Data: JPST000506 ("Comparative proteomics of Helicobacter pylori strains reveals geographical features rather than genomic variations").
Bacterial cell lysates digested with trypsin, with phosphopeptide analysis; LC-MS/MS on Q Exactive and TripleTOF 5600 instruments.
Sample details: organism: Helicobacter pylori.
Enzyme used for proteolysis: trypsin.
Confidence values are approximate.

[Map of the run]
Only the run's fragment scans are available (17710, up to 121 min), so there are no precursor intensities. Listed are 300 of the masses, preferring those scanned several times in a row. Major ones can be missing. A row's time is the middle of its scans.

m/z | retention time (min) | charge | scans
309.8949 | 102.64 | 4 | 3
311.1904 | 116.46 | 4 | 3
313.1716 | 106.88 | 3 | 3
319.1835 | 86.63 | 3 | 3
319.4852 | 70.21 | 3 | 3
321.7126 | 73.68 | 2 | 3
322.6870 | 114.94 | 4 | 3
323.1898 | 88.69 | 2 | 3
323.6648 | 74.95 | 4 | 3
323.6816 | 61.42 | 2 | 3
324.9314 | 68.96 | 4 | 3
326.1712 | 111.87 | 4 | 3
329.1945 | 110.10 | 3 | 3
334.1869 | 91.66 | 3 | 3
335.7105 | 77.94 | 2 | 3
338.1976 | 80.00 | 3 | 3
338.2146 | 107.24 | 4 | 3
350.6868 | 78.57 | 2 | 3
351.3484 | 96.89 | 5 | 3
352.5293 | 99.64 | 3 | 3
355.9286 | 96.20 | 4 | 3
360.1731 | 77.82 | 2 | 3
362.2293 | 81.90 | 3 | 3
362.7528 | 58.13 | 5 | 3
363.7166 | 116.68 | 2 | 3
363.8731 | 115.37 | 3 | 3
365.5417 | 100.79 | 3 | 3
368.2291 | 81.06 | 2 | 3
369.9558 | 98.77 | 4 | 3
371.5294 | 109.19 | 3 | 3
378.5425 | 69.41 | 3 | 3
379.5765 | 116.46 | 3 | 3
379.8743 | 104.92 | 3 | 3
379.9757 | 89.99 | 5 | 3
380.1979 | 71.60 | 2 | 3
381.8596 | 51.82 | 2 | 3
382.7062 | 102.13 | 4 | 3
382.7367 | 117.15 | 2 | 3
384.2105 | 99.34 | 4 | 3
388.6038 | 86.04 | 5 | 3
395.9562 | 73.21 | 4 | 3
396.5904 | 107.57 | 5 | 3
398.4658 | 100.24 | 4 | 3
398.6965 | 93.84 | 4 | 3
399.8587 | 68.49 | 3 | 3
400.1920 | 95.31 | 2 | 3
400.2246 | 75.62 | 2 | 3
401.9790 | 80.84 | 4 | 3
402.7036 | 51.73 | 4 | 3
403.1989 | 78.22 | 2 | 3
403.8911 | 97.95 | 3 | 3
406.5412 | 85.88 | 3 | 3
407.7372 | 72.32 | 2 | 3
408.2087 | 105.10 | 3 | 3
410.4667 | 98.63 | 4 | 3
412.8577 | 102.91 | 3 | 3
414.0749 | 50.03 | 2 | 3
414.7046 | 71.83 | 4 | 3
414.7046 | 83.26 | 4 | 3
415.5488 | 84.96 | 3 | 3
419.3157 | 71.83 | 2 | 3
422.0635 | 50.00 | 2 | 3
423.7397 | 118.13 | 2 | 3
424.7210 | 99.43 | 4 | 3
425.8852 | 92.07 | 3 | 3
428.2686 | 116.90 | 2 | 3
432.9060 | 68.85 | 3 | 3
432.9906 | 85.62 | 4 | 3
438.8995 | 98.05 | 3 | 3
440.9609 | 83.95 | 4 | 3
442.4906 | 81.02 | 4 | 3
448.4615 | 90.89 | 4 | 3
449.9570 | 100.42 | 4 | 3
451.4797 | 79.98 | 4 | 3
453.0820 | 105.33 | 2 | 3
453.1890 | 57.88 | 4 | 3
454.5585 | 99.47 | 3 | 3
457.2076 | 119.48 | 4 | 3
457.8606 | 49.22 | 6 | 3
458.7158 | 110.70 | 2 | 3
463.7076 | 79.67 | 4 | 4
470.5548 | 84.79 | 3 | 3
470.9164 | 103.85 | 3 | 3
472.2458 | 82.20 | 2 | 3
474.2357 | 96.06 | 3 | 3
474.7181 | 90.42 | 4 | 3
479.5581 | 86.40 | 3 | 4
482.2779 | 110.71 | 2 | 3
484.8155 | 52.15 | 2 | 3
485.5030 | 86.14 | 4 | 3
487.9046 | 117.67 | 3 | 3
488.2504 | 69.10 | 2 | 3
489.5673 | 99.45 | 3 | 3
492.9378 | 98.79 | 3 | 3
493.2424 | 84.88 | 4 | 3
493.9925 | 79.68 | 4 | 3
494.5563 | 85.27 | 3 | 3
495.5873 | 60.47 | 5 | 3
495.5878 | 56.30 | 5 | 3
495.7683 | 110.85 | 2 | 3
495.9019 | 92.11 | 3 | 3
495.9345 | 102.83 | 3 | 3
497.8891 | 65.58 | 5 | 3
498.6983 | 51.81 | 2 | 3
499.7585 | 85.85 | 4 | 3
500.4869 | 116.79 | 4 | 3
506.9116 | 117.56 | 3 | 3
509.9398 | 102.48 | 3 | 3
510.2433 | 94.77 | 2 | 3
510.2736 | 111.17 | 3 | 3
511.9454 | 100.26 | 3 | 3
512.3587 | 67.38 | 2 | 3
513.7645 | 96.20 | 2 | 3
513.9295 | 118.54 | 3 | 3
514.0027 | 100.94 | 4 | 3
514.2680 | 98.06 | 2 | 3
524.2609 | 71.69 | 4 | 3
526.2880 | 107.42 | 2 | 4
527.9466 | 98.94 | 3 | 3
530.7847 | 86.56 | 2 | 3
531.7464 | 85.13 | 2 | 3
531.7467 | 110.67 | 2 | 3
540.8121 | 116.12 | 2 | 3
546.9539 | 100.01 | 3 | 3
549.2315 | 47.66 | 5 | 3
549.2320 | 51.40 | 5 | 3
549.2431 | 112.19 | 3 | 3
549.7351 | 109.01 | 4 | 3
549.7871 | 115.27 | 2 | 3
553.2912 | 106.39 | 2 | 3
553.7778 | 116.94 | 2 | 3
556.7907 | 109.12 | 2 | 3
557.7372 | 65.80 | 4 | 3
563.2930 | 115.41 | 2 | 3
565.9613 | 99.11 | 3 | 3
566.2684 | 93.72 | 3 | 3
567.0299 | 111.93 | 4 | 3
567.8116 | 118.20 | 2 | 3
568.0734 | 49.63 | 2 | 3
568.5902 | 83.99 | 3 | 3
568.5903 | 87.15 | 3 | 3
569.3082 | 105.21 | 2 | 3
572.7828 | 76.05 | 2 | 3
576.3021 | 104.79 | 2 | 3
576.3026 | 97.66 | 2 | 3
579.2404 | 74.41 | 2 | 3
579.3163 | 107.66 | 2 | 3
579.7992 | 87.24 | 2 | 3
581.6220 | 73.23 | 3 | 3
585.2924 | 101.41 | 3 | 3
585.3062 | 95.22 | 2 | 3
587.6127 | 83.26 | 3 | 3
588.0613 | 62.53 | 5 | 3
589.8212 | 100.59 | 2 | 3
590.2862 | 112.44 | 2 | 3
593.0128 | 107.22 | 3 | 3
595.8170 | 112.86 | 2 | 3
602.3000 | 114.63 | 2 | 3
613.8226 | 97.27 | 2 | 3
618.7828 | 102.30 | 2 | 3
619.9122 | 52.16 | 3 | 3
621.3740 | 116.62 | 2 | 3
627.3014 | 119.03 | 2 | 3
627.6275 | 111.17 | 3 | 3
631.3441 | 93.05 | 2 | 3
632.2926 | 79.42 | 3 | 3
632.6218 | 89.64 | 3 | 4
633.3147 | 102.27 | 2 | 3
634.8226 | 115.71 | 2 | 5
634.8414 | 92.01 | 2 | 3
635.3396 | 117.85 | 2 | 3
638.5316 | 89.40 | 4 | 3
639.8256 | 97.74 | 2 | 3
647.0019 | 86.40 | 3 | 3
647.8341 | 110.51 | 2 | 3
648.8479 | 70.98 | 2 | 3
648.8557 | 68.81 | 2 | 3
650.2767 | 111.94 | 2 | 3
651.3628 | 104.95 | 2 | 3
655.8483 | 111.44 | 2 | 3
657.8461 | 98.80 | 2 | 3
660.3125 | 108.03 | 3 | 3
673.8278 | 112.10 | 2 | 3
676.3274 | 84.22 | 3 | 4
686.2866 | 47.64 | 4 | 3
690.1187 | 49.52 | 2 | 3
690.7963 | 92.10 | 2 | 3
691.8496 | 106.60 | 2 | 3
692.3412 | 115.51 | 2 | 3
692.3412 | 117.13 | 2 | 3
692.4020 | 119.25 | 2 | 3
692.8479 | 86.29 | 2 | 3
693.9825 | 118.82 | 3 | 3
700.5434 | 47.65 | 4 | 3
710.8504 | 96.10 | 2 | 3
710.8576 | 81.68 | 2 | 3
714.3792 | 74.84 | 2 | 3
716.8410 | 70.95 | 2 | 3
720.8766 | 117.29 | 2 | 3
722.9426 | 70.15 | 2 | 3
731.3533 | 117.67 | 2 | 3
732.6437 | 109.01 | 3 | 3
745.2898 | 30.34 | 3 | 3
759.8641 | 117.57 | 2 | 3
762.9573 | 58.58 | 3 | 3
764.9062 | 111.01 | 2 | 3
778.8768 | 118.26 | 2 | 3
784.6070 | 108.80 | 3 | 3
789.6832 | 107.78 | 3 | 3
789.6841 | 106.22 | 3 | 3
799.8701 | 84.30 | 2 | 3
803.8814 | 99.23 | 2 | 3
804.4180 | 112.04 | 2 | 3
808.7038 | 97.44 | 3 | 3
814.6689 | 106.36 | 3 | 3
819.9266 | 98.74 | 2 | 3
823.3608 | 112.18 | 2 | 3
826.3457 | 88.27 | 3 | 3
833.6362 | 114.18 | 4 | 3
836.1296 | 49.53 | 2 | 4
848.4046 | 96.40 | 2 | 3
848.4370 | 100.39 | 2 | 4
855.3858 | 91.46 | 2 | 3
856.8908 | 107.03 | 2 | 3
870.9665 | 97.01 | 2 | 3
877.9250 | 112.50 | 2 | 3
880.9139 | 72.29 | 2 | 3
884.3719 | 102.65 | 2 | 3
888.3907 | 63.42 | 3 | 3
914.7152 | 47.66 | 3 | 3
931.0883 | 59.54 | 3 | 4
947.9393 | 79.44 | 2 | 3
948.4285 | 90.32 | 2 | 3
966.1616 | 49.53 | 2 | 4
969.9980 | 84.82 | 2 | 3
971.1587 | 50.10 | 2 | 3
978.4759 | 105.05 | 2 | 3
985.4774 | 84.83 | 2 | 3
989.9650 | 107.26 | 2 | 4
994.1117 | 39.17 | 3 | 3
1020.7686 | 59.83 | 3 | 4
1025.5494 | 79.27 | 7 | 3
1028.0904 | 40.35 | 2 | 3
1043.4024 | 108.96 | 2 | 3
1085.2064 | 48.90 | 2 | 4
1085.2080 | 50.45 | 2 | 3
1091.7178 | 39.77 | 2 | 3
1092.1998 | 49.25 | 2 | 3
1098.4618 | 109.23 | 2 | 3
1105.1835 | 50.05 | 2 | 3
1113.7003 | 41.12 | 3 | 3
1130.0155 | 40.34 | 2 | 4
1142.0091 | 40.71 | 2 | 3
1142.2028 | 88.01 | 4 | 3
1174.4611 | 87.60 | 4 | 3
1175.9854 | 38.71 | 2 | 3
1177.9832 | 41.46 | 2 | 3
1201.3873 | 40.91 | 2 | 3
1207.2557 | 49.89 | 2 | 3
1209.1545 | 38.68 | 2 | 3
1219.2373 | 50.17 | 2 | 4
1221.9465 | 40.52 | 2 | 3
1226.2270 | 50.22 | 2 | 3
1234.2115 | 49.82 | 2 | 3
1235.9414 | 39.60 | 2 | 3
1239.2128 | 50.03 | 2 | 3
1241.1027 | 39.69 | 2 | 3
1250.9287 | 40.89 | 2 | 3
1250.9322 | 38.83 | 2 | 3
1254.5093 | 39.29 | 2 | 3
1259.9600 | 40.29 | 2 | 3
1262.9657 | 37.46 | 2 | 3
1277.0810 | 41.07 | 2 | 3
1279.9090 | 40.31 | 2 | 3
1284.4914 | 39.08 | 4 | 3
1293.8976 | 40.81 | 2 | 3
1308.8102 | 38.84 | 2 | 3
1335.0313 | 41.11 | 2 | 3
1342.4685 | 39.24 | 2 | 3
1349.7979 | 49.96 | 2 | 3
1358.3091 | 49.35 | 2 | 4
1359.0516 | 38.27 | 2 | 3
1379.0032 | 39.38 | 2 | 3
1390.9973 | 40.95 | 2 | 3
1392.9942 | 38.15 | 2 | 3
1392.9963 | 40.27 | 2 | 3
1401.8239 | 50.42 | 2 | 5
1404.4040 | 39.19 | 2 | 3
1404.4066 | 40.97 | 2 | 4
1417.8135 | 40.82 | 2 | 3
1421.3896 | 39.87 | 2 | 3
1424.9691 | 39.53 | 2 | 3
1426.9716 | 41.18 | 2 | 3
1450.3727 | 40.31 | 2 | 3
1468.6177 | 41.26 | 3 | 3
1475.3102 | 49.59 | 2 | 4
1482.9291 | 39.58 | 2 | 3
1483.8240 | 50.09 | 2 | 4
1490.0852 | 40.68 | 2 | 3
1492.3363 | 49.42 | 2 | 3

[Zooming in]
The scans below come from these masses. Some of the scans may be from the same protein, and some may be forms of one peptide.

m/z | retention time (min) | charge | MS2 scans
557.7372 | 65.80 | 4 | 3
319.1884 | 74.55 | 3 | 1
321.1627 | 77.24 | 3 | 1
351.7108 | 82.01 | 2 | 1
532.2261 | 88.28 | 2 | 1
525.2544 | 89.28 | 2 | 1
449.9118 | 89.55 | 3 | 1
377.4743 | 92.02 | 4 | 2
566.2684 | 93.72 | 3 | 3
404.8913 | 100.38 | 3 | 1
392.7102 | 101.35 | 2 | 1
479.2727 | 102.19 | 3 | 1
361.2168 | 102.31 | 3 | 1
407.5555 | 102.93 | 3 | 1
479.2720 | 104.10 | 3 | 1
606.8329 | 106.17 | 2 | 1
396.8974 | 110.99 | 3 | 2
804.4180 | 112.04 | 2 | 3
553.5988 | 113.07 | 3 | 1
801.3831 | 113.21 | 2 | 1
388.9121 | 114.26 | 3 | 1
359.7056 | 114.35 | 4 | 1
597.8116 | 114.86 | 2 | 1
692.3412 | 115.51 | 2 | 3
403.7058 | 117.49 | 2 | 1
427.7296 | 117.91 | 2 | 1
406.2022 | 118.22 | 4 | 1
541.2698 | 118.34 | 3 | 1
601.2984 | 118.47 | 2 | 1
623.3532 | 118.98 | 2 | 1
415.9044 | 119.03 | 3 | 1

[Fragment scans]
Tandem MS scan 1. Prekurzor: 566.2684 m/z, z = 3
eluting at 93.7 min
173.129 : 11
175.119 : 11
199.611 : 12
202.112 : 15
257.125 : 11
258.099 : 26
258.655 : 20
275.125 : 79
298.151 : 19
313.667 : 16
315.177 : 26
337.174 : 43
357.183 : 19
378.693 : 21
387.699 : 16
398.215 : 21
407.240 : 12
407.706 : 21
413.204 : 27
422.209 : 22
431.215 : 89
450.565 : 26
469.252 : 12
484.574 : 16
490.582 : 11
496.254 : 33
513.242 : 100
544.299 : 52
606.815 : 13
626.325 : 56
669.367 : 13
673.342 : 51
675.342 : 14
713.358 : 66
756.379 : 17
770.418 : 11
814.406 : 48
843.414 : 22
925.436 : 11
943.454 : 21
Annotation: b2+ (275.125); b4+ (431.215); b5+ (544.299); b6+ (673.342); b6++ (337.174); b7++ (387.699); b4-H2O+ (413.204); b7-H2O+ (756.379); b7-H2O++ (378.693); b8-H2O+ (843.414); b8-H2O++ (422.209); int(HGVI) (407.240)
Assignment: HHGVIETSLDMGMRN (0.80); else anything else (0.20)
Source protein: Small ribosomal subunit protein bS6 (rpsF, P56013), if the peptide is right

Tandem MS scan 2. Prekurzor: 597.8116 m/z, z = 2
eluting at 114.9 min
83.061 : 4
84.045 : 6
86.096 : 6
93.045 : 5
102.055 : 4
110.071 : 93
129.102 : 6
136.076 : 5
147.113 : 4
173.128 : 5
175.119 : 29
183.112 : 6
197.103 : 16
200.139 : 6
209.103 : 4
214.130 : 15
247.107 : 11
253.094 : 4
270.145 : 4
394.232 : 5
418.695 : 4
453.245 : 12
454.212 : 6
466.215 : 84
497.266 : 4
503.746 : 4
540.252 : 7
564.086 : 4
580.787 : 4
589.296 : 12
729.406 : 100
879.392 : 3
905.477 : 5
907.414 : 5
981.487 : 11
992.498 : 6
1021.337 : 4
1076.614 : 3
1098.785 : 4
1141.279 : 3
Annotation: y1+ (175.119); y6+ (729.406); y8+ (981.487); b2+ (214.130); b4+ (466.215); b7++ (418.695); b8+ (907.414); b8++ (454.212); b2-NH3+ (197.103); parent-NH3++ (589.296); int(HD) (253.094); imm(L/I) (86.096); imm(H) (110.071)
Assignment: GRHDPC(cam)IAIR (0.98)
Source protein: Chorismate synthase (aroC, P56122)

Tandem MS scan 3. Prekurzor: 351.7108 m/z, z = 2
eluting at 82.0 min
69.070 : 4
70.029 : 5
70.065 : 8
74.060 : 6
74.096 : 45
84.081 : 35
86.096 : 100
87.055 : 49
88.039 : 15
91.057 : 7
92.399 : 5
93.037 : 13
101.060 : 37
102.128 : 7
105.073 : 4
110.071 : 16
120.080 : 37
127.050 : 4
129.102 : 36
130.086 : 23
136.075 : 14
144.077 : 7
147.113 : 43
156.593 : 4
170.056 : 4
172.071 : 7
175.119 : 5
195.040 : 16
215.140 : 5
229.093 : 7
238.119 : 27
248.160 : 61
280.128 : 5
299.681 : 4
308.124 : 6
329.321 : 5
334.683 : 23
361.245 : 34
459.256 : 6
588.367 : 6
Annotation: y1+ (147.113); y2+ (248.160); y3+ (361.245); y6+ (588.367); b2+ (172.071); b3+ (229.093); y1-H2O+ (129.102); y1-NH3+ (130.086); a1+ (87.055); a2+ (144.077); int(IT) (215.140); imm(T) (74.060); imm(K-NH3) (84.081); imm(L/I) (86.096)
Assignment: NGGIITK (0.98)
Source protein: Glutathione hydrolase proenzyme (ggt, A0AAE7PBS4)

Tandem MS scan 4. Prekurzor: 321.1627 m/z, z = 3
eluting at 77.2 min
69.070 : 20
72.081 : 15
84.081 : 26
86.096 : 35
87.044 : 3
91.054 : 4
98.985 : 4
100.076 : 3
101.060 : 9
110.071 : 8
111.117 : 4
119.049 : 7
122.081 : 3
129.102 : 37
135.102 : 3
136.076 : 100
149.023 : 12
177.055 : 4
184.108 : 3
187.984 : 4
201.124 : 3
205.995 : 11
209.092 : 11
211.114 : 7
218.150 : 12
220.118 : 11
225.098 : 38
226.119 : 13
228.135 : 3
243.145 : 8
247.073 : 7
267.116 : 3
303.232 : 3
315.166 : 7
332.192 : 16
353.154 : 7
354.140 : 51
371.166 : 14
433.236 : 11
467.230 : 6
Annotation: y2+ (218.150); y3+ (332.192); b2+ (225.098); b3+ (354.140); b4+ (467.230); y2-NH3+ (201.124); y3-NH3+ (315.166); int(NK) (243.145); imm(K-NH3) (84.081); imm(L/I) (86.096); imm(H) (110.071); imm(Y) (136.076)
Assignment: SHEIYNKA (0.95)
Source protein: a variant or close relative of Putative biopolymer transport protein ExbB-like 2 (HP_1445, O25986)

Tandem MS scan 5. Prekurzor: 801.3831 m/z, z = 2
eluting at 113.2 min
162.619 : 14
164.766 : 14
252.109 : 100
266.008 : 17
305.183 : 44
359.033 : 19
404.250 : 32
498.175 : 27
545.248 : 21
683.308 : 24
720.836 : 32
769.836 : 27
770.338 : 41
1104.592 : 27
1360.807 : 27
Annotation: y3+ (305.183); y4+ (404.250); y11+ (1104.592); b2+ (252.109); b4+ (498.175)
Assignment: HNMDKETVAGDVSAK (0.90)
Source protein: OmpA family protein (F7218_06335, A0A7K1P178)

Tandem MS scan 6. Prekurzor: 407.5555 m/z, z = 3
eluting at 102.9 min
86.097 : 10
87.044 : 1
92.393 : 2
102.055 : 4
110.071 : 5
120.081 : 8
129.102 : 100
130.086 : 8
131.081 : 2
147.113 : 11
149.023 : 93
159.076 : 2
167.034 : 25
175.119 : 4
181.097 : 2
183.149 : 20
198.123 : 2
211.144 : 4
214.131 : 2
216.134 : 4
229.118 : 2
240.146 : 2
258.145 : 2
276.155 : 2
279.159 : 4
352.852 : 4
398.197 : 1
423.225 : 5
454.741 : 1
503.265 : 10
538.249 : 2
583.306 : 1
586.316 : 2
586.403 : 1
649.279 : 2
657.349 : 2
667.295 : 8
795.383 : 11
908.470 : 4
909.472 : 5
Annotation: y1+ (147.113); y2+ (276.155); y3+ (423.225); y4+ (538.249); y5+ (667.295); y6+ (795.383); y6++ (398.197); y7+ (908.470); y7++ (454.741); y8++ (503.265); b2+ (216.134); y1-H2O+ (129.102); y1-NH3+ (130.086); y2-H2O+ (258.145); y5-H2O+ (649.279); b2-H2O+ (198.123); int(PLKED) (583.306); imm(L/I) (86.097); imm(E) (102.055); imm(F) (120.081)
Assignment: SKPLKEDFEK (0.99)
Source protein: Sensor histidine kinase ArsS (arsS, O24972)

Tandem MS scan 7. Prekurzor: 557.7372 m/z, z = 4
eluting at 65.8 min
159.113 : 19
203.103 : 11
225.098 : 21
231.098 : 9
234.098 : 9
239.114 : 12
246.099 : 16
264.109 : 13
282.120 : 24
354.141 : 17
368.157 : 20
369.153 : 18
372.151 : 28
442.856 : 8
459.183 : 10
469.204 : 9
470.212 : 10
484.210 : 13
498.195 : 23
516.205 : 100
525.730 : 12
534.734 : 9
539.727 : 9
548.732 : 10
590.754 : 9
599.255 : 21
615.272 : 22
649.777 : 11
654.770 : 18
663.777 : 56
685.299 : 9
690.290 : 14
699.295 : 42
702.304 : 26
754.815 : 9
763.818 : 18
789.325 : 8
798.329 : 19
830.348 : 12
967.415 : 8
Annotation: y3+ (372.151); y4+ (459.183); y5+ (516.205); y6+ (615.272); y7+ (702.304); b2+ (231.098); b3+ (368.157); b4+ (469.204); b7+ (830.348); b8+ (967.415); b8++ (484.210); b9++ (534.734); b10++ (599.255); b11++ (663.777); b11+++ (442.856); b12++ (699.295); b13++ (763.818); y3-H2O+ (354.141); y5-H2O+ (498.195); b9-H2O++ (525.730); b11-H2O++ (654.770); b12-H2O++ (690.290); b13-H2O++ (754.815); b14-H2O++ (798.329); a2+ (203.103); int(HS) (225.098); int(HT) (239.114); int(GSH-H2O) (264.109); int(GSH) (282.120); int(GSHS) (369.153)
Assignment: TEHTHSHHTEEAESVGSHSE (0.99)
Source protein: Small ribosomal subunit protein bS6 (rpsF, P56013)

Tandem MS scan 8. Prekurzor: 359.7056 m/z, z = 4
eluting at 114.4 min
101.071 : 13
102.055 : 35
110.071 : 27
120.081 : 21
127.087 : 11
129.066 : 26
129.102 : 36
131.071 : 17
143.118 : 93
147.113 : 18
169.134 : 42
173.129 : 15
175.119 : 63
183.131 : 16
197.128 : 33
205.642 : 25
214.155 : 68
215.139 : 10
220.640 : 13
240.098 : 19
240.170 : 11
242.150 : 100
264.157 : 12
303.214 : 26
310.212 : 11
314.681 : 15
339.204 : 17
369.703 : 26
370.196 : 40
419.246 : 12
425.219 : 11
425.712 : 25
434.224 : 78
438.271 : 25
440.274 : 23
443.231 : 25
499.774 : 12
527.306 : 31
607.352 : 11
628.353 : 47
Annotation: y1+ (175.119); y2+ (303.214); y3+ (440.274); y3++ (220.640); y4+ (527.306); y4++ (264.157); y5+ (628.353); y5++ (314.681); y7++ (443.231); y8++ (499.774); b2+ (242.150); b3+ (339.204); b4+ (438.271); y6-H2O++ (369.703); y6-NH3++ (370.196); y7-H2O++ (434.224); a1+ (143.118); a2+ (214.155); int(PV-CO) (169.134); int(PV) (197.128); int(PVI) (310.212); imm(Q) (101.071); imm(E) (102.055); imm(H) (110.071)
Assignment: (cam)-IAPVIEQTSHKR (0.70); else anything else (0.30)
Source protein: Beta sliding clamp (HK440_04945, A0AAE7AR84), if the peptide is right

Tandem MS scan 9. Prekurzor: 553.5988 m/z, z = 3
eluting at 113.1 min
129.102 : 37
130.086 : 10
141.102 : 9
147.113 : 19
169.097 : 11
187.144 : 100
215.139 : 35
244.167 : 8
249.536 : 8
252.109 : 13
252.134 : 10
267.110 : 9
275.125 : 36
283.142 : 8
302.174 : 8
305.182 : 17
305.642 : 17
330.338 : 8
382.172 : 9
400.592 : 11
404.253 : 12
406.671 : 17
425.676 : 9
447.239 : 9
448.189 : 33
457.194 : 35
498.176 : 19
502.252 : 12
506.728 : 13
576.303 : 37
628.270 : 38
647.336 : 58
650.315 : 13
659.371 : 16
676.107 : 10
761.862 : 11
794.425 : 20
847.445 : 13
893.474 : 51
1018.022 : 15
Annotation: y1+ (147.113); y3+ (305.182); y4+ (404.253); y6+ (576.303); y7+ (647.336); y9+ (847.445); b2+ (252.109); b4+ (498.176); b6++ (406.671); b7++ (457.194); b8++ (506.728); b11++ (628.270); y1-H2O+ (129.102); y1-NH3+ (130.086); y5-NH3+ (502.252); b7-H2O++ (448.189)
Assignment: HNMDK(cam)ETVAGDVSAK (0.40); else HNMDKE(cam)TVAGDVSAK (0.30); else anything else (0.30)
The doubt is over which residue is modified.
Source protein: OmpA family protein (F7218_06335, A0A7K1P178), if the peptide is right

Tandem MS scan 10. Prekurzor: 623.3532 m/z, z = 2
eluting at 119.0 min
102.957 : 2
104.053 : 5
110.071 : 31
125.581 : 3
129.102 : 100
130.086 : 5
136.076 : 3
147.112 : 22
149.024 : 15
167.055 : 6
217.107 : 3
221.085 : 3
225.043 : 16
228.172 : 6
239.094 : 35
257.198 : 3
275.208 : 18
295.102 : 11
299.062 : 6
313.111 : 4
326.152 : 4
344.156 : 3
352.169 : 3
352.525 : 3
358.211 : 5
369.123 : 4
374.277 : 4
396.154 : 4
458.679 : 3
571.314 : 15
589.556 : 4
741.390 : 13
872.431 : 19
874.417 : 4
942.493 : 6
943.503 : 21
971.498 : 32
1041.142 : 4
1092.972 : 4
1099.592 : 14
Annotation: y1+ (147.112); y2+ (275.208); y3+ (374.277); b6+ (741.390); b7+ (872.431); b8+ (971.498); b9+ (1099.592); y1-NH3+ (130.086); y2-H2O+ (257.198); a1+ (129.102); a8+ (943.503); int(VK) (228.172); imm(M) (104.053)
Assignment: (cam)-VREELGMVKK (0.30); else anything else (0.70)
Source protein: LPP20 lipoprotein (lpp20, P0A0V0), if the peptide is right

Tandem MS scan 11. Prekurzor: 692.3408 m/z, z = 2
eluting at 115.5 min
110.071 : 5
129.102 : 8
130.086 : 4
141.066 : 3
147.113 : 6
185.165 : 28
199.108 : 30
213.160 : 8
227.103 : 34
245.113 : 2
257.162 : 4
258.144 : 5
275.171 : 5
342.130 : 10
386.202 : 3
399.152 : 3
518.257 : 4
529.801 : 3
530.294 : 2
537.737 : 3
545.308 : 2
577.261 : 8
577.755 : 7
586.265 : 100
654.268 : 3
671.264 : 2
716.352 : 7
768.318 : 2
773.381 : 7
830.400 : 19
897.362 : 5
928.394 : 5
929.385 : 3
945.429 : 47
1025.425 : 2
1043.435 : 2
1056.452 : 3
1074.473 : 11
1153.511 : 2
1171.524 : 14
Annotation: y1+ (147.113); y2+ (275.171); y4+ (518.257); y6+ (716.352); y7+ (773.381); y8+ (830.400); y9+ (945.429); y10+ (1074.473); y10++ (537.737); y11+ (1171.524); y11++ (586.265); b2+ (213.160); y1-H2O+ (129.102); y1-NH3+ (130.086); y2-H2O+ (257.162); y2-NH3+ (258.144); y3-H2O+ (386.202); y9-NH3+ (928.394); y10-H2O+ (1056.452); y11-H2O+ (1153.511); y11-H2O++ (577.261); y11-NH3++ (577.755); a2+ (185.165); int(PT) (199.108); int(PE) (227.103); int(PEN(deam)) (342.130); int(PEN(deam)G) (399.152)
Assignment: LVPEN(deam)GGPTNEQK (0.99)
Source protein: Tautomerase (B0X64_07540, A0A086RNY5) (or a close relative)

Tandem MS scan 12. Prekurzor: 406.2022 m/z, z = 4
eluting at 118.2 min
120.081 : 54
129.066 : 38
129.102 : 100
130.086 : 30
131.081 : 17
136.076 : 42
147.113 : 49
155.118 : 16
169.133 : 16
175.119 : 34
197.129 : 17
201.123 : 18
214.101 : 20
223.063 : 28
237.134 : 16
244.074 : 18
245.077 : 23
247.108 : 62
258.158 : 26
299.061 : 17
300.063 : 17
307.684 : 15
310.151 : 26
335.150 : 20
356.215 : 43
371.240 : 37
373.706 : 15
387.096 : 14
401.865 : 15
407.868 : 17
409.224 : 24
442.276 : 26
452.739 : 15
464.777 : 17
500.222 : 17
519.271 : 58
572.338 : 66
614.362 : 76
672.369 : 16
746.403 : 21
Annotation: y1+ (147.113); y7+ (746.403); y7++ (373.706); y8++ (409.224); y9++ (452.739); b6+ (500.222); y1-H2O+ (129.102); y1-NH3+ (130.086); imm(F) (120.081)
Assignment: GGGRGDFASAGGKDIEK (0.90)
Source protein: a variant or close relative of Alanine--tRNA ligase (alaS, Q9ZJY5)

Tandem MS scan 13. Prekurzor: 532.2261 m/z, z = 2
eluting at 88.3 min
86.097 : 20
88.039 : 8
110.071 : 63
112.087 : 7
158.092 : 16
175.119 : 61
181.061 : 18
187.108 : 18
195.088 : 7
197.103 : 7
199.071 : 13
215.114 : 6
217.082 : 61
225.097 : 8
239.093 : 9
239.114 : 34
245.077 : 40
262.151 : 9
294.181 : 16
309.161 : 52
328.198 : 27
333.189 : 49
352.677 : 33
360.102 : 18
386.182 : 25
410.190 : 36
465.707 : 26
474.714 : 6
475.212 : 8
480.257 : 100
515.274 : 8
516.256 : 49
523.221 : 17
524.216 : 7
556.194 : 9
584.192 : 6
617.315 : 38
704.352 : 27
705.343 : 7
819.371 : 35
Annotation: y1+ (175.119); y2+ (262.151); y3+ (333.189); y4+ (480.257); y5+ (617.315); y5++ (309.161); y6+ (704.352); y6++ (352.677); y7+ (819.371); y7++ (410.190); y8++ (474.714); b2+ (245.077); b3+ (360.102); b5+ (584.192); y1-NH3+ (158.092); y8-H2O++ (465.707); a1+ (88.039); a2+ (217.082); parent-H2O++ (523.221); int(SH-CO) (197.103); int(SH) (225.097); imm(H) (110.071); imm(R-NH3) (112.087); y8++ iso1 (475.212)
Assignment: DEDSHFASR (0.99)
Source protein: Chaperone protein HtpG (htpG, A0AAE7P6Z3)

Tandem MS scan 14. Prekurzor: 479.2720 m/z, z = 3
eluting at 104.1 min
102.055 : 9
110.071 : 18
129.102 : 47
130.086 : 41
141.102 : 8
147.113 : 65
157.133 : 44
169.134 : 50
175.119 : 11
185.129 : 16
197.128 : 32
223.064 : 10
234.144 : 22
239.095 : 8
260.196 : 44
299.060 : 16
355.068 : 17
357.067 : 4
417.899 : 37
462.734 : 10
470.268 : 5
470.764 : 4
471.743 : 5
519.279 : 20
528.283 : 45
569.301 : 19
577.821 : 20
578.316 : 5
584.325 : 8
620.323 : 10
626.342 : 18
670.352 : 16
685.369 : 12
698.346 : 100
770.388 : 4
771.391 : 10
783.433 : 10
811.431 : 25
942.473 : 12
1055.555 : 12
Annotation: y1+ (175.119); y4+ (584.325); y5+ (685.369); y7+ (942.473); y7++ (471.743); y8+ (1055.555); y8++ (528.283); y9++ (577.821); y10++ (626.342); y10+++ (417.899); b2+ (185.129); y7-H2O++ (462.734); y8-H2O++ (519.279); y9-NH3++ (569.301); a2+ (157.133); imm(E) (102.055); imm(H) (110.071)
Assignment: IAPVIEQTSH(cam)KR (0.55); else IAPVIEQTSHK(cam)R (0.20); else anything else (0.25)
The doubt is over which residue is modified.
Source protein: Beta sliding clamp (HK440_04945, A0AAE7AR84), if the peptide is right

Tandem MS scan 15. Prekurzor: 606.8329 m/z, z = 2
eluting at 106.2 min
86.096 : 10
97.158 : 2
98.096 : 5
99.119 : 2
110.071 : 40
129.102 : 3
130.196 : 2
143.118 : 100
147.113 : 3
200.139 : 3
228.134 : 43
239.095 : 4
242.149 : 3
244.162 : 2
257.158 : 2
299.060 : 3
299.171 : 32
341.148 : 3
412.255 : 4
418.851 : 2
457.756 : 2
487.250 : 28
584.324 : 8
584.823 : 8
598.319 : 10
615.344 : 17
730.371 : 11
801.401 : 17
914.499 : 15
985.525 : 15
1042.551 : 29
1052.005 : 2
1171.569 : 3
Annotation: y1+ (147.113); y4+ (487.250); y5+ (615.344); y6+ (730.371); y7+ (801.401); y8+ (914.499); y9+ (985.525); y10+ (1042.551); b2+ (228.134); b3+ (299.171); b4+ (412.255); b6+ (598.319); y1-H2O+ (129.102); a1+ (143.118); a2+ (200.139); int(GAL) (242.149); int(PNE) (341.148); imm(L/I) (86.096)
Assignment: (cam)-IGALADKPNEK (0.80); else anything else (0.20)
Source protein: L-glutamate gamma-semialdehyde dehydrogenase (F7218_02085, A0A7K1NZN3), if the peptide is right

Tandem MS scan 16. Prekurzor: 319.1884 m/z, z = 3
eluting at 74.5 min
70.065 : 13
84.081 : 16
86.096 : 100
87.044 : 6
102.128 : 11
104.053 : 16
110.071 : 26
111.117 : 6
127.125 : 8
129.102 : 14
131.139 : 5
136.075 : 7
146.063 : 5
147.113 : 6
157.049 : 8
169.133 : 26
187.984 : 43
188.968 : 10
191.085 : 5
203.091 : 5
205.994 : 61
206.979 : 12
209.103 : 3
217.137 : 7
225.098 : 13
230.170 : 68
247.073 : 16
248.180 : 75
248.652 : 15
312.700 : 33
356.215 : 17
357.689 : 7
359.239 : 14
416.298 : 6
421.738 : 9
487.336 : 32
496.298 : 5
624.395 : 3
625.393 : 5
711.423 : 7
Annotation: y1+ (147.113); y3+ (416.298); y4+ (487.336); y5+ (624.395); y5++ (312.700); y6+ (711.423); y6++ (356.215); y7++ (421.738); y1-H2O+ (129.102); a2+ (217.137); imm(K-NH3) (84.081); imm(L/I) (86.096); imm(M) (104.053); imm(H) (110.071)
Assignment: LMSHALRK (0.99)
Source protein: Protein RecA (recA, P42445)

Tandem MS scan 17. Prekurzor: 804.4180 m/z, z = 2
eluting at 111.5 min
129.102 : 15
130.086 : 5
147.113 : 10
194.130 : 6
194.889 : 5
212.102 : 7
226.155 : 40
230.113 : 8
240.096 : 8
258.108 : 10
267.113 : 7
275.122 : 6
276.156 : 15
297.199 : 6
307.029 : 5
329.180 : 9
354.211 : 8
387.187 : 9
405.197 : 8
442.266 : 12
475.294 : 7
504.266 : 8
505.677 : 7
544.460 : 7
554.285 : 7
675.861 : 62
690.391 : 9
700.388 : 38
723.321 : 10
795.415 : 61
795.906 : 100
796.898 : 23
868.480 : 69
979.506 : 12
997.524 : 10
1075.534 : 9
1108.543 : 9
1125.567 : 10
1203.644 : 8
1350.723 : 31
Annotation: y1+ (147.113); y2+ (276.156); y3+ (405.197); y4+ (504.266); y6+ (700.388); y8+ (868.480); y9+ (997.524); y10+ (1125.567); y12+ (1350.723); y12++ (675.861); b2+ (258.108); b11+ (1203.644); y1-H2O+ (129.102); y1-NH3+ (130.086); y3-H2O+ (387.187); y9-H2O+ (979.506); y10-NH3+ (1108.543); y10-H2O++ (554.285); b2-H2O+ (240.096); b6-NH3+ (723.321); a2+ (230.113); parent-H2O++ (795.415); parent-NH3++ (795.906); int(PK) (226.155); int(PKQ) (354.211)
Assignment: QEPKQEPAPVVEEK (0.99)
Source protein: OmpA family protein (F7218_06335, A0A7K1P178)

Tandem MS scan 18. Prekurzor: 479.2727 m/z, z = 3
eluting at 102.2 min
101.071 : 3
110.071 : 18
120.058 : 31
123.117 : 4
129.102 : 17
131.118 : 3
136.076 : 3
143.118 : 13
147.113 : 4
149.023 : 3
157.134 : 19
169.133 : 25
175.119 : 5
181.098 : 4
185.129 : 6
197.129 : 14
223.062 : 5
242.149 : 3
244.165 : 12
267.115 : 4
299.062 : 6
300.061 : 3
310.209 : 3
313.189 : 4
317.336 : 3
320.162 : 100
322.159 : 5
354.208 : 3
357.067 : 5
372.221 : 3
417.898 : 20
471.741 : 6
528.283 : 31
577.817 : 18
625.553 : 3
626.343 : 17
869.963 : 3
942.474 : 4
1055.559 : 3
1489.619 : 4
Annotation: y1+ (175.119); y7+ (942.474); y7++ (471.741); y8+ (1055.559); y8++ (528.283); y9++ (577.817); y10++ (626.343); y10+++ (417.898); b2+ (185.129); a2+ (157.134); imm(Q) (101.071); imm(H) (110.071)
Assignment: IAPVIEQTSH(cam)KR (0.25); else IAPVIEQTSHK(cam)R (0.10); else IAPVIE(cam)QTSHKR (0.05); else anything else (0.60)
The doubt is over which residue is modified.
Source protein: Beta sliding clamp (HK440_04945, A0AAE7AR84), if the peptide is right

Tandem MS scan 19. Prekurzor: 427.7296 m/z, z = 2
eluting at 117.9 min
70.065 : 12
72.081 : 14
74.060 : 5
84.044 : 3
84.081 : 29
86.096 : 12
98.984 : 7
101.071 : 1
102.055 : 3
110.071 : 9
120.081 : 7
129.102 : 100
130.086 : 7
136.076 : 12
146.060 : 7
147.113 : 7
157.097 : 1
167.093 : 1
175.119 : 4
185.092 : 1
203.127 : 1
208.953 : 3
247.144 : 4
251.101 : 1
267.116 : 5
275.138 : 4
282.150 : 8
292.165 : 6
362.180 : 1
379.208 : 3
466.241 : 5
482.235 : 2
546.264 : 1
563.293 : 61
Annotation: y1+ (175.119); y3+ (379.208); y4+ (466.241); y5+ (563.293); y5++ (282.150); b2+ (292.165); y3-NH3+ (362.180); y5-NH3+ (546.264); b2-NH3+ (275.138); imm(P) (70.065); imm(K-NH3) (84.081); imm(F) (120.081); imm(Y) (136.076)
Assignment: YKPSFGR (0.95)
Source protein: DNA polymerase III subunit gamma/tau (dnaX, A0AB36S1S1)

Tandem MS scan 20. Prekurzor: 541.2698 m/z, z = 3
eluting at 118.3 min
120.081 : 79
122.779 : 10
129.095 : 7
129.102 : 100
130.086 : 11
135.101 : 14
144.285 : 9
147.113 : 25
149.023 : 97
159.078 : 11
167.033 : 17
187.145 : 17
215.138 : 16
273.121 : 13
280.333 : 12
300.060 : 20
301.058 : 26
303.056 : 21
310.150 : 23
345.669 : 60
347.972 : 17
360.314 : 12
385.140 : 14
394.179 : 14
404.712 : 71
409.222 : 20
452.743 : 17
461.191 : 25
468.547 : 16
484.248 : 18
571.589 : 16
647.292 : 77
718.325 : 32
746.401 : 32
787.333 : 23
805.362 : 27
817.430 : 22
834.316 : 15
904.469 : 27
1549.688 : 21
Same neutral mass as scan 12, at another charge and at about the same time. The peaks in common include that scan's y1+, y7+, y8++ and y9++.
Annotation: y1+ (147.113); y7+ (746.401); y8+ (817.430); y8++ (409.222); y9+ (904.469); y9++ (452.743); y14+++ (484.248); b7+ (647.292); b8+ (718.325); b9+ (805.362); y1-H2O+ (129.102); y1-NH3+ (130.086); b9-H2O+ (787.333); b9-H2O++ (394.179); int(SAGG) (273.121); imm(F) (120.081)
Assignment: GGGRGDFASAGGKDIEK (0.90)
Source protein: a variant or close relative of Alanine--tRNA ligase (alaS, Q9ZJY5)

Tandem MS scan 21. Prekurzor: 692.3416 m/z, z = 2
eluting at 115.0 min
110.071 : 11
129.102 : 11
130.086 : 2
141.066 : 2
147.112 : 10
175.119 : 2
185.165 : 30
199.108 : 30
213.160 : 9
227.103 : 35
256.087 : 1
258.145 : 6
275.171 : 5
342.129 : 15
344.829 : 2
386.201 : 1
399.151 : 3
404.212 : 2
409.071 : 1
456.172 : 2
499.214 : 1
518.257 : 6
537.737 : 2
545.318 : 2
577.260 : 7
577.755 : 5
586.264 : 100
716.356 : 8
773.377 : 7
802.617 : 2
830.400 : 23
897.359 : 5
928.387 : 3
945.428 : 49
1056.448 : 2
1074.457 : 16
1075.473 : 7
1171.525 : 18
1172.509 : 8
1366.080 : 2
Same precursor as scan 11. Recurring here: scan 11's y6+, y7+, y8+, y9+, y10+, y10++, y11+ and y11++.
Annotation: y1+ (147.112); y2+ (275.171); y3+ (404.212); y4+ (518.257); y6+ (716.356); y7+ (773.377); y8+ (830.400); y9+ (945.428); y10+ (1074.457); y10++ (537.737); y11+ (1171.525); y11++ (586.264); b2+ (213.160); y1-H2O+ (129.102); y1-NH3+ (130.086); y2-NH3+ (258.145); y3-H2O+ (386.201); y10-H2O+ (1056.448); y11-H2O++ (577.260); y11-NH3++ (577.755); a2+ (185.165); int(PT) (199.108); int(PE) (227.103); int(PEN(deam)) (342.129); int(PEN(deam)G) (399.151); int(PEN(deam)GG) (456.172)
Assignment: LVPEN(deam)GGPTNEQK (0.99)
Source protein: Tautomerase (B0X64_07540, A0A086RNY5) (or a close relative)

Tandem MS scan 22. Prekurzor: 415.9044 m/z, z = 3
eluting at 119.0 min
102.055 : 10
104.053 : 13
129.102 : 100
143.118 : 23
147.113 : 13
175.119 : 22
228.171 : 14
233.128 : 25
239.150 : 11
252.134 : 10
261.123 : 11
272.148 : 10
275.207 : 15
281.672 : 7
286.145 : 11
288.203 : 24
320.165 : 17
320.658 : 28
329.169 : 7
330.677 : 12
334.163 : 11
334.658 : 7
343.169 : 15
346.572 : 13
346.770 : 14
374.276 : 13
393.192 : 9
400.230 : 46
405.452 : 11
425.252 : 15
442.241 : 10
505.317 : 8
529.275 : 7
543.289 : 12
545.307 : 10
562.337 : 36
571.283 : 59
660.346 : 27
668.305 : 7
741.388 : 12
Annotation: y1+ (147.113); y2+ (275.207); y3+ (374.276); y4+ (505.317); y5+ (562.337); y5++ (281.672); y9++ (545.307); b3+ (442.241); b4+ (571.283); b4++ (286.145); b6+ (741.388); a1+ (129.102); a4+ (543.289); int(VK) (228.171); imm(E) (102.055); imm(M) (104.053)
Assignment: (cam)-VREELGMVKK (0.65); else VRE(cam)ELGMVKK (0.10); else anything else (0.25)
The doubt is over which residue is modified.
Source protein: LPP20 lipoprotein (lpp20, P0A0V0), if the peptide is right

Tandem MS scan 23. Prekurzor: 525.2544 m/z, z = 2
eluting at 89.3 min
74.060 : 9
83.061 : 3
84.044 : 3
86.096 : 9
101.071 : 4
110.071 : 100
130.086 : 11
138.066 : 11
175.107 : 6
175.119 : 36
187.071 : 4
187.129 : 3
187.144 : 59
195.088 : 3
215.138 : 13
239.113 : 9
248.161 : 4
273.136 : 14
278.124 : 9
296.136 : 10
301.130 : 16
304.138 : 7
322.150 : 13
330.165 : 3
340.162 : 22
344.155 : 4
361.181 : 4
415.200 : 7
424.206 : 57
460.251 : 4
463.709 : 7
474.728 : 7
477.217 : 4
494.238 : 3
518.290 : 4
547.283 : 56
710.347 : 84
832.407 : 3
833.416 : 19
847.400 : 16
Annotation: y1+ (175.119); y3+ (361.181); y4+ (460.251); y5+ (547.283); y6+ (710.347); y7+ (847.400); y7++ (424.206); y8++ (474.728); b3+ (340.162); y3-NH3+ (344.155); y7-H2O++ (415.200); b3-H2O+ (322.150); a1+ (74.060); a2+ (175.107); int(AD) (187.071); int(TH) (239.113); int(HY-CO) (273.136); int(HY) (301.130); imm(H) (110.071)
Assignment: TTHYSVADR (0.99)
Source protein: Glutathione hydrolase proenzyme (ggt, A0AAE7PBS4)

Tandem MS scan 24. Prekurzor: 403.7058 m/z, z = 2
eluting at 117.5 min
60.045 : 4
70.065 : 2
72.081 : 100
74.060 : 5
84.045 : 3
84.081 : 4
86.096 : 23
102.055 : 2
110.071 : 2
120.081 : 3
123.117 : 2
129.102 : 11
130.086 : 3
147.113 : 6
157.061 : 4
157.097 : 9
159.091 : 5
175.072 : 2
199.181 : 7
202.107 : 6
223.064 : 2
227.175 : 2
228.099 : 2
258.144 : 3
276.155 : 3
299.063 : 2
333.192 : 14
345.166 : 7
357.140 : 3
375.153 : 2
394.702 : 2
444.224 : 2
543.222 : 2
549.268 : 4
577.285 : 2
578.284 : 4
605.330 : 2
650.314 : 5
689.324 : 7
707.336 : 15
Annotation: y1+ (147.113); y2+ (333.192); y4+ (549.268); y5+ (650.314); y6+ (707.336); b2+ (157.097); b3+ (258.144); y1-NH3+ (130.086); y3-H2O+ (444.224); y6-H2O+ (689.324); y6-H2O++ (345.166); a2+ (129.102); parent-H2O++ (394.702); int(GTSE) (375.153); imm(S) (60.045); imm(V) (72.081); imm(T) (74.060); imm(E-H2O) (84.045); imm(K-NH3) (84.081); imm(E) (102.055); imm(W) (159.091)
Assignment: VGTSEWK (0.98)
Source protein: L-glutamate gamma-semialdehyde dehydrogenase (F7218_02085, A0A7K1NZN3)

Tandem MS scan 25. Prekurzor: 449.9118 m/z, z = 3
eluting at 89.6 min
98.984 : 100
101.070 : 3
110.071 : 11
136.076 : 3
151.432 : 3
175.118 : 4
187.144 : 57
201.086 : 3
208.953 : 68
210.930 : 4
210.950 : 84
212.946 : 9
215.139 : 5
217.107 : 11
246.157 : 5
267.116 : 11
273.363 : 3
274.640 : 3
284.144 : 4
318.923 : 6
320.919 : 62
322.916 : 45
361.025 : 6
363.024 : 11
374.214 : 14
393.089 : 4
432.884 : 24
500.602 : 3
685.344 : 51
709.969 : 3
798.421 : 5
Annotation: -
Assignment: unknown

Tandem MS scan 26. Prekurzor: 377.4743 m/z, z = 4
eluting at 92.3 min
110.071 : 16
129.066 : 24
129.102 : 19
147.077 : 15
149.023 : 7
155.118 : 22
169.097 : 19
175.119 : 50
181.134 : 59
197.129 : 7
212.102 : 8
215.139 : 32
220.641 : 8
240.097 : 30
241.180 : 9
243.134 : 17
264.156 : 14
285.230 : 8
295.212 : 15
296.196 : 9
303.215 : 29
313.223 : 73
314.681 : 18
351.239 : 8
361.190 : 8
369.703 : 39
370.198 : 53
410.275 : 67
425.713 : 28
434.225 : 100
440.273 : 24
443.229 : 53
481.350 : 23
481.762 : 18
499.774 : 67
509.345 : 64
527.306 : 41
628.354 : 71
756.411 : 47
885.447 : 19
Annotation: y1+ (175.119); y2+ (303.215); y3+ (440.273); y3++ (220.641); y4+ (527.306); y4++ (264.156); y5+ (628.354); y5++ (314.681); y6+ (756.411); y7+ (885.447); y7++ (443.229); y8++ (499.774); b3+ (313.223); b4+ (410.275); b5+ (509.345); y6-H2O++ (369.703); y6-NH3++ (370.198); y7-H2O++ (434.225); b3-H2O+ (295.212); b3-NH3+ (296.196); b4-NH3++ (197.129); a3+ (285.230); a5+ (481.350); int(AP) (169.097); int(IE-CO) (215.139); int(IE) (243.134); imm(H) (110.071)
Assignment: KIAPVIEQTSHKR (0.99)
Source protein: Beta sliding clamp (HK440_04945, A0AAE7AR84)

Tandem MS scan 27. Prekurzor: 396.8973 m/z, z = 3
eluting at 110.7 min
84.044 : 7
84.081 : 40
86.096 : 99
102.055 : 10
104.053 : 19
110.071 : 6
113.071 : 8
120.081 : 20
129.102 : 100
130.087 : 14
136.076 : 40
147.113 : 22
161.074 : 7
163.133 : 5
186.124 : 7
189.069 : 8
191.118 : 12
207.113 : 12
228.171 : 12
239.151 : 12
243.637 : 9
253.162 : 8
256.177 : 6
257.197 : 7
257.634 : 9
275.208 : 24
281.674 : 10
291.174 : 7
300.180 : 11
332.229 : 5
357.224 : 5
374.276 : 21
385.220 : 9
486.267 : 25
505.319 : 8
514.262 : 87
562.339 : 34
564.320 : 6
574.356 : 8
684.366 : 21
Annotation: y1+ (147.113); y2+ (275.208); y3+ (374.276); y4+ (505.319); y4++ (253.162); y5+ (562.339); y5++ (281.674); b2+ (256.177); b3+ (385.220); b4+ (514.262); b4++ (257.634); b6+ (684.366); y1-H2O+ (129.102); y1-NH3+ (130.087); y2-H2O+ (257.197); b2-NH3+ (239.151); b2-NH3++ (120.081); a3+ (357.224); a4+ (486.267); int(GM-CO) (161.074); int(GM) (189.069); int(VK) (228.171); imm(E-H2O) (84.044); imm(K-NH3) (84.081); imm(L/I) (86.096); imm(E) (102.055); imm(M) (104.053)
Assignment: VREELGMVKK (0.99)
Source protein: LPP20 lipoprotein (lpp20, P0A0V0)

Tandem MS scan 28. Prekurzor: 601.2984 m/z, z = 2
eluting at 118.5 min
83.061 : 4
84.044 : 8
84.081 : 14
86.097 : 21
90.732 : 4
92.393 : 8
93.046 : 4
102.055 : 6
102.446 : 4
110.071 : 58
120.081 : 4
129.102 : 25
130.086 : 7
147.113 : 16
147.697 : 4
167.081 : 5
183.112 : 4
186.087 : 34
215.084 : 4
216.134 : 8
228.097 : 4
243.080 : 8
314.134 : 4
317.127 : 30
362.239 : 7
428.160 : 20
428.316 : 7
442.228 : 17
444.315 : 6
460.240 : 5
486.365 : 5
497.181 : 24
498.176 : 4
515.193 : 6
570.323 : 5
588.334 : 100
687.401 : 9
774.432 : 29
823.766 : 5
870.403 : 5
Annotation: y1+ (147.113); y3+ (362.239); y5+ (588.334); y6+ (687.401); y7+ (774.432); b2+ (243.080); b4+ (428.160); b5+ (515.193); y1-H2O+ (129.102); y1-NH3+ (130.086); y5-H2O+ (570.323); b5-H2O+ (497.181); a1+ (84.044); a2+ (215.084); int(GQ) (186.087); int(SK) (216.134); int(PES) (314.134); int(MGQ) (317.127); int(PESK) (442.228); imm(K-NH3) (84.081); imm(E) (102.055)
Assignment: (pyro)-QMGQSVPESKK (0.99)
Source protein: a variant or close relative of Chaperone protein HtpG (htpG, A0AAE7P6Z3)

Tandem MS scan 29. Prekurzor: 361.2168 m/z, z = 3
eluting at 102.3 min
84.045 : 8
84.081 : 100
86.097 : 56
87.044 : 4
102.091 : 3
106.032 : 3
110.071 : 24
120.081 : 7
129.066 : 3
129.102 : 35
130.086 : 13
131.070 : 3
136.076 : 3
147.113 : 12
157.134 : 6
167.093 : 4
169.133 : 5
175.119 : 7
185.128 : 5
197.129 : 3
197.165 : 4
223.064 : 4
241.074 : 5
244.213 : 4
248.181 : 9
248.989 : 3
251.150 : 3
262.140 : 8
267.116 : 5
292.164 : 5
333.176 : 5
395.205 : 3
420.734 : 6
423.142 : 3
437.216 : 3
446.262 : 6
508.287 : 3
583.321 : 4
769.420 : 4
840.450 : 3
Annotation: y1+ (147.113); y2+ (262.140); y3+ (333.176); y3++ (167.093); y4+ (446.262); y5+ (583.321); y5++ (292.164); y7+ (769.420); y8+ (840.450); y8++ (420.734); y1-H2O+ (129.102); y1-NH3+ (130.086); int(ASVH) (395.205); int(HLAD) (437.216); imm(K-NH3) (84.081); imm(L/I) (86.097); imm(H) (110.071)
Assignment: KIASVHLADK (0.99)
Source protein: L-glutamate gamma-semialdehyde dehydrogenase (F7218_02085, A0A7K1NZN3)

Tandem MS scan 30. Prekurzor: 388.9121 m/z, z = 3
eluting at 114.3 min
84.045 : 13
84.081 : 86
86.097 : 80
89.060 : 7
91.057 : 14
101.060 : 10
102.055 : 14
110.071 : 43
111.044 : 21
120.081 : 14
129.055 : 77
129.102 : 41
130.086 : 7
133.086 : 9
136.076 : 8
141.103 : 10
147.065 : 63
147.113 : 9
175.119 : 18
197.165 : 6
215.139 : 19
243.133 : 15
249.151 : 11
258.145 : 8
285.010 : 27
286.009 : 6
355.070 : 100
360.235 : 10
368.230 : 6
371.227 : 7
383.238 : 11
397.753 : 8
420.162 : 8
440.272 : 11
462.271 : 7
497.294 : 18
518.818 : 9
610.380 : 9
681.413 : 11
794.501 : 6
Annotation: y1+ (175.119); y2+ (360.235); y3+ (497.294); y3++ (249.151); y4+ (610.380); y5+ (681.413); y6+ (794.501); y6++ (397.753); y7++ (462.271); y8++ (518.818); b3+ (371.227); parent-NH3+++ (383.238); imm(E-H2O) (84.045); imm(K-NH3) (84.081); imm(L/I) (86.097); imm(E) (102.055); imm(H) (110.071)
Assignment: KLELALHK(cam)R (0.65); else KLELALH(cam)KR (0.10); else anything else (0.25)
The doubt is over which residue is modified.
Source protein: Putative biopolymer transport protein ExbB-like 2 (HP_1445, O25986) (or a close relative), if the peptide is right

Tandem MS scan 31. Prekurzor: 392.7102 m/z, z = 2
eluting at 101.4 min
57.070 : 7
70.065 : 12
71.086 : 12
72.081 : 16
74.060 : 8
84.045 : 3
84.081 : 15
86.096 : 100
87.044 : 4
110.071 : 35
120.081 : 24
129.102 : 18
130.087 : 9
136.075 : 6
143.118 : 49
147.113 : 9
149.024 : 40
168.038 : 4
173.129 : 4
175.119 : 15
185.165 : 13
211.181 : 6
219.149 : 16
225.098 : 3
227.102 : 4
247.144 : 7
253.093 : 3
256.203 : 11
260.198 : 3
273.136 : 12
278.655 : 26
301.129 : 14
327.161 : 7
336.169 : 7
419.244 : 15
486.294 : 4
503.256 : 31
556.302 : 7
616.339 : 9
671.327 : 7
Annotation: -
Assignment: no peptide assigned

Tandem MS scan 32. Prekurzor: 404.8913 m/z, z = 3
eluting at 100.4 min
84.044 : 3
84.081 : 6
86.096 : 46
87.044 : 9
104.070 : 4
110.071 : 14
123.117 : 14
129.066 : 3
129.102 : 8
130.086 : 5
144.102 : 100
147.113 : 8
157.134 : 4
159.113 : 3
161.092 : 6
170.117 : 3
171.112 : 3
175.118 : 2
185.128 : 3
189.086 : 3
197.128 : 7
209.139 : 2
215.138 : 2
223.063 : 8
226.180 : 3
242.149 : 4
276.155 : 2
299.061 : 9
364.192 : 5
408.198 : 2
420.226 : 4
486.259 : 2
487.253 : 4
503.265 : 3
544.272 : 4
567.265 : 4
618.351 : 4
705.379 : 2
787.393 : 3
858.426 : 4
Annotation: y1+ (147.113); y2+ (276.155); y4+ (487.253); y6+ (787.393); y7+ (858.426); y8++ (486.259); b2+ (171.112); b3+ (242.149); y1-H2O+ (129.102); y1-NH3+ (130.086); imm(E-H2O) (84.044); imm(K-NH3) (84.081); imm(L/I) (86.096)
Assignment: IGALADK(cam)PNEK (0.40); else IGALAD(cam)KPNEK (0.15); else IGALADKPNE(cam)K (0.10); else anything else (0.35)
The doubt is over which residue is modified.
Source protein: L-glutamate gamma-semialdehyde dehydrogenase (F7218_02085, A0A7K1NZN3), if the peptide is right

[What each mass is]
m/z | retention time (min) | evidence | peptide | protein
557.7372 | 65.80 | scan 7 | TEHTHSHHTEEAESVGSHSE | rpsF
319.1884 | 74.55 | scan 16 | LMSHALRK | recA
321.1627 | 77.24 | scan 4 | SHEIYNKA | a variant or close relative of HP_1445
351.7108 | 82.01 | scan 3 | NGGIITK | ggt
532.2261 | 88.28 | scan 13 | DEDSHFASR | htpG
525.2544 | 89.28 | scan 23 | TTHYSVADR | ggt
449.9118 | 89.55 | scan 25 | not assigned | -
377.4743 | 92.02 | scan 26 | KIAPVIEQTSHKR | Beta sliding clamp (A0AAE7AR84)
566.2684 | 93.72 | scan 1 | HHGVIETSLDMGMRN (uncertain) | rpsF, if the peptide is right
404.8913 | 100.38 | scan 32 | IGALADK(cam)PNEK (only a guess) | L-glutamate gamma-semialdehyde dehydrogenase (A0A7K1NZN3), if the peptide is right
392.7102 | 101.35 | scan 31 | not assigned | -
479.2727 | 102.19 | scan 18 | IAPVIEQTSH(cam)KR (only a guess) | Beta sliding clamp (A0AAE7AR84), if the peptide is right
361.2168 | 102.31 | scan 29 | KIASVHLADK | L-glutamate gamma-semialdehyde dehydrogenase (A0A7K1NZN3)
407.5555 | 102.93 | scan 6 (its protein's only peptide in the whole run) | SKPLKEDFEK | arsS (rests on one peptide)
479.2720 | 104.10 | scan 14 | IAPVIEQTSH(cam)KR (uncertain) | Beta sliding clamp (A0AAE7AR84), if the peptide is right
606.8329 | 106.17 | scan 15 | (cam)-IGALADKPNEK (uncertain) | L-glutamate gamma-semialdehyde dehydrogenase (A0A7K1NZN3), if the peptide is right
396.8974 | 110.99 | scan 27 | VREELGMVKK | lpp20
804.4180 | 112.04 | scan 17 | QEPKQEPAPVVEEK | OmpA family protein (A0A7K1P178)
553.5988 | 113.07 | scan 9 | HNMDK(cam)ETVAGDVSAK (only a guess) | OmpA family protein (A0A7K1P178), if the peptide is right
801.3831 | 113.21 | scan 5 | HNMDKETVAGDVSAK | OmpA family protein (A0A7K1P178)
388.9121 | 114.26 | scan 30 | KLELALHK(cam)R (uncertain) | HP_1445 (or a close relative), if the peptide is right
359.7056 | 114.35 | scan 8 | (cam)-IAPVIEQTSHKR (uncertain) | Beta sliding clamp (A0AAE7AR84), if the peptide is right
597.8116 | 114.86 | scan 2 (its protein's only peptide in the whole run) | GRHDPC(cam)IAIR | aroC (rests on one peptide)
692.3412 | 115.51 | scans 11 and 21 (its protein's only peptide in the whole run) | LVPEN(deam)GGPTNEQK | Tautomerase (A0A086RNY5) (or a close relative) (rests on one peptide)
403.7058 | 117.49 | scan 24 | VGTSEWK | L-glutamate gamma-semialdehyde dehydrogenase (A0A7K1NZN3)
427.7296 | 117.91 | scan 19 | YKPSFGR | dnaX
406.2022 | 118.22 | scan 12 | GGGRGDFASAGGKDIEK | a variant or close relative of alaS
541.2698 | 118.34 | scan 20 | GGGRGDFASAGGKDIEK | a variant or close relative of alaS
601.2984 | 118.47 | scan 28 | (pyro)-QMGQSVPESKK | a variant or close relative of htpG
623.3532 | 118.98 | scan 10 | (cam)-VREELGMVKK (only a guess) | lpp20, if the peptide is right
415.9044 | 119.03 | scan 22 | (cam)-VREELGMVKK (uncertain) | lpp20, if the peptide is right

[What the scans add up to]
- Scans 3 and 23: 2 peptides of Glutathione hydrolase proenzyme (ggt, A0AAE7PBS4). These scans cover residues 247-253 and 380-388 of its 567 residues.
- Scans 5 and 17: 2 peptides of OmpA family protein (F7218_06335, A0A7K1P178). These scans cover residues 21-35 and 51-64 of its 179 residues. Scan 9 may belong here too.
- Scans 13 and 28: 2 peptides of Chaperone protein HtpG (htpG, A0AAE7P6Z3) or of its close relatives.
- Scans 24 and 29: 2 peptides of L-glutamate gamma-semialdehyde dehydrogenase (F7218_02085, A0A7K1NZN3). These scans cover residues 429-435 and 534-543 of its 1185 residues. Scans 15 and 32 may belong here too.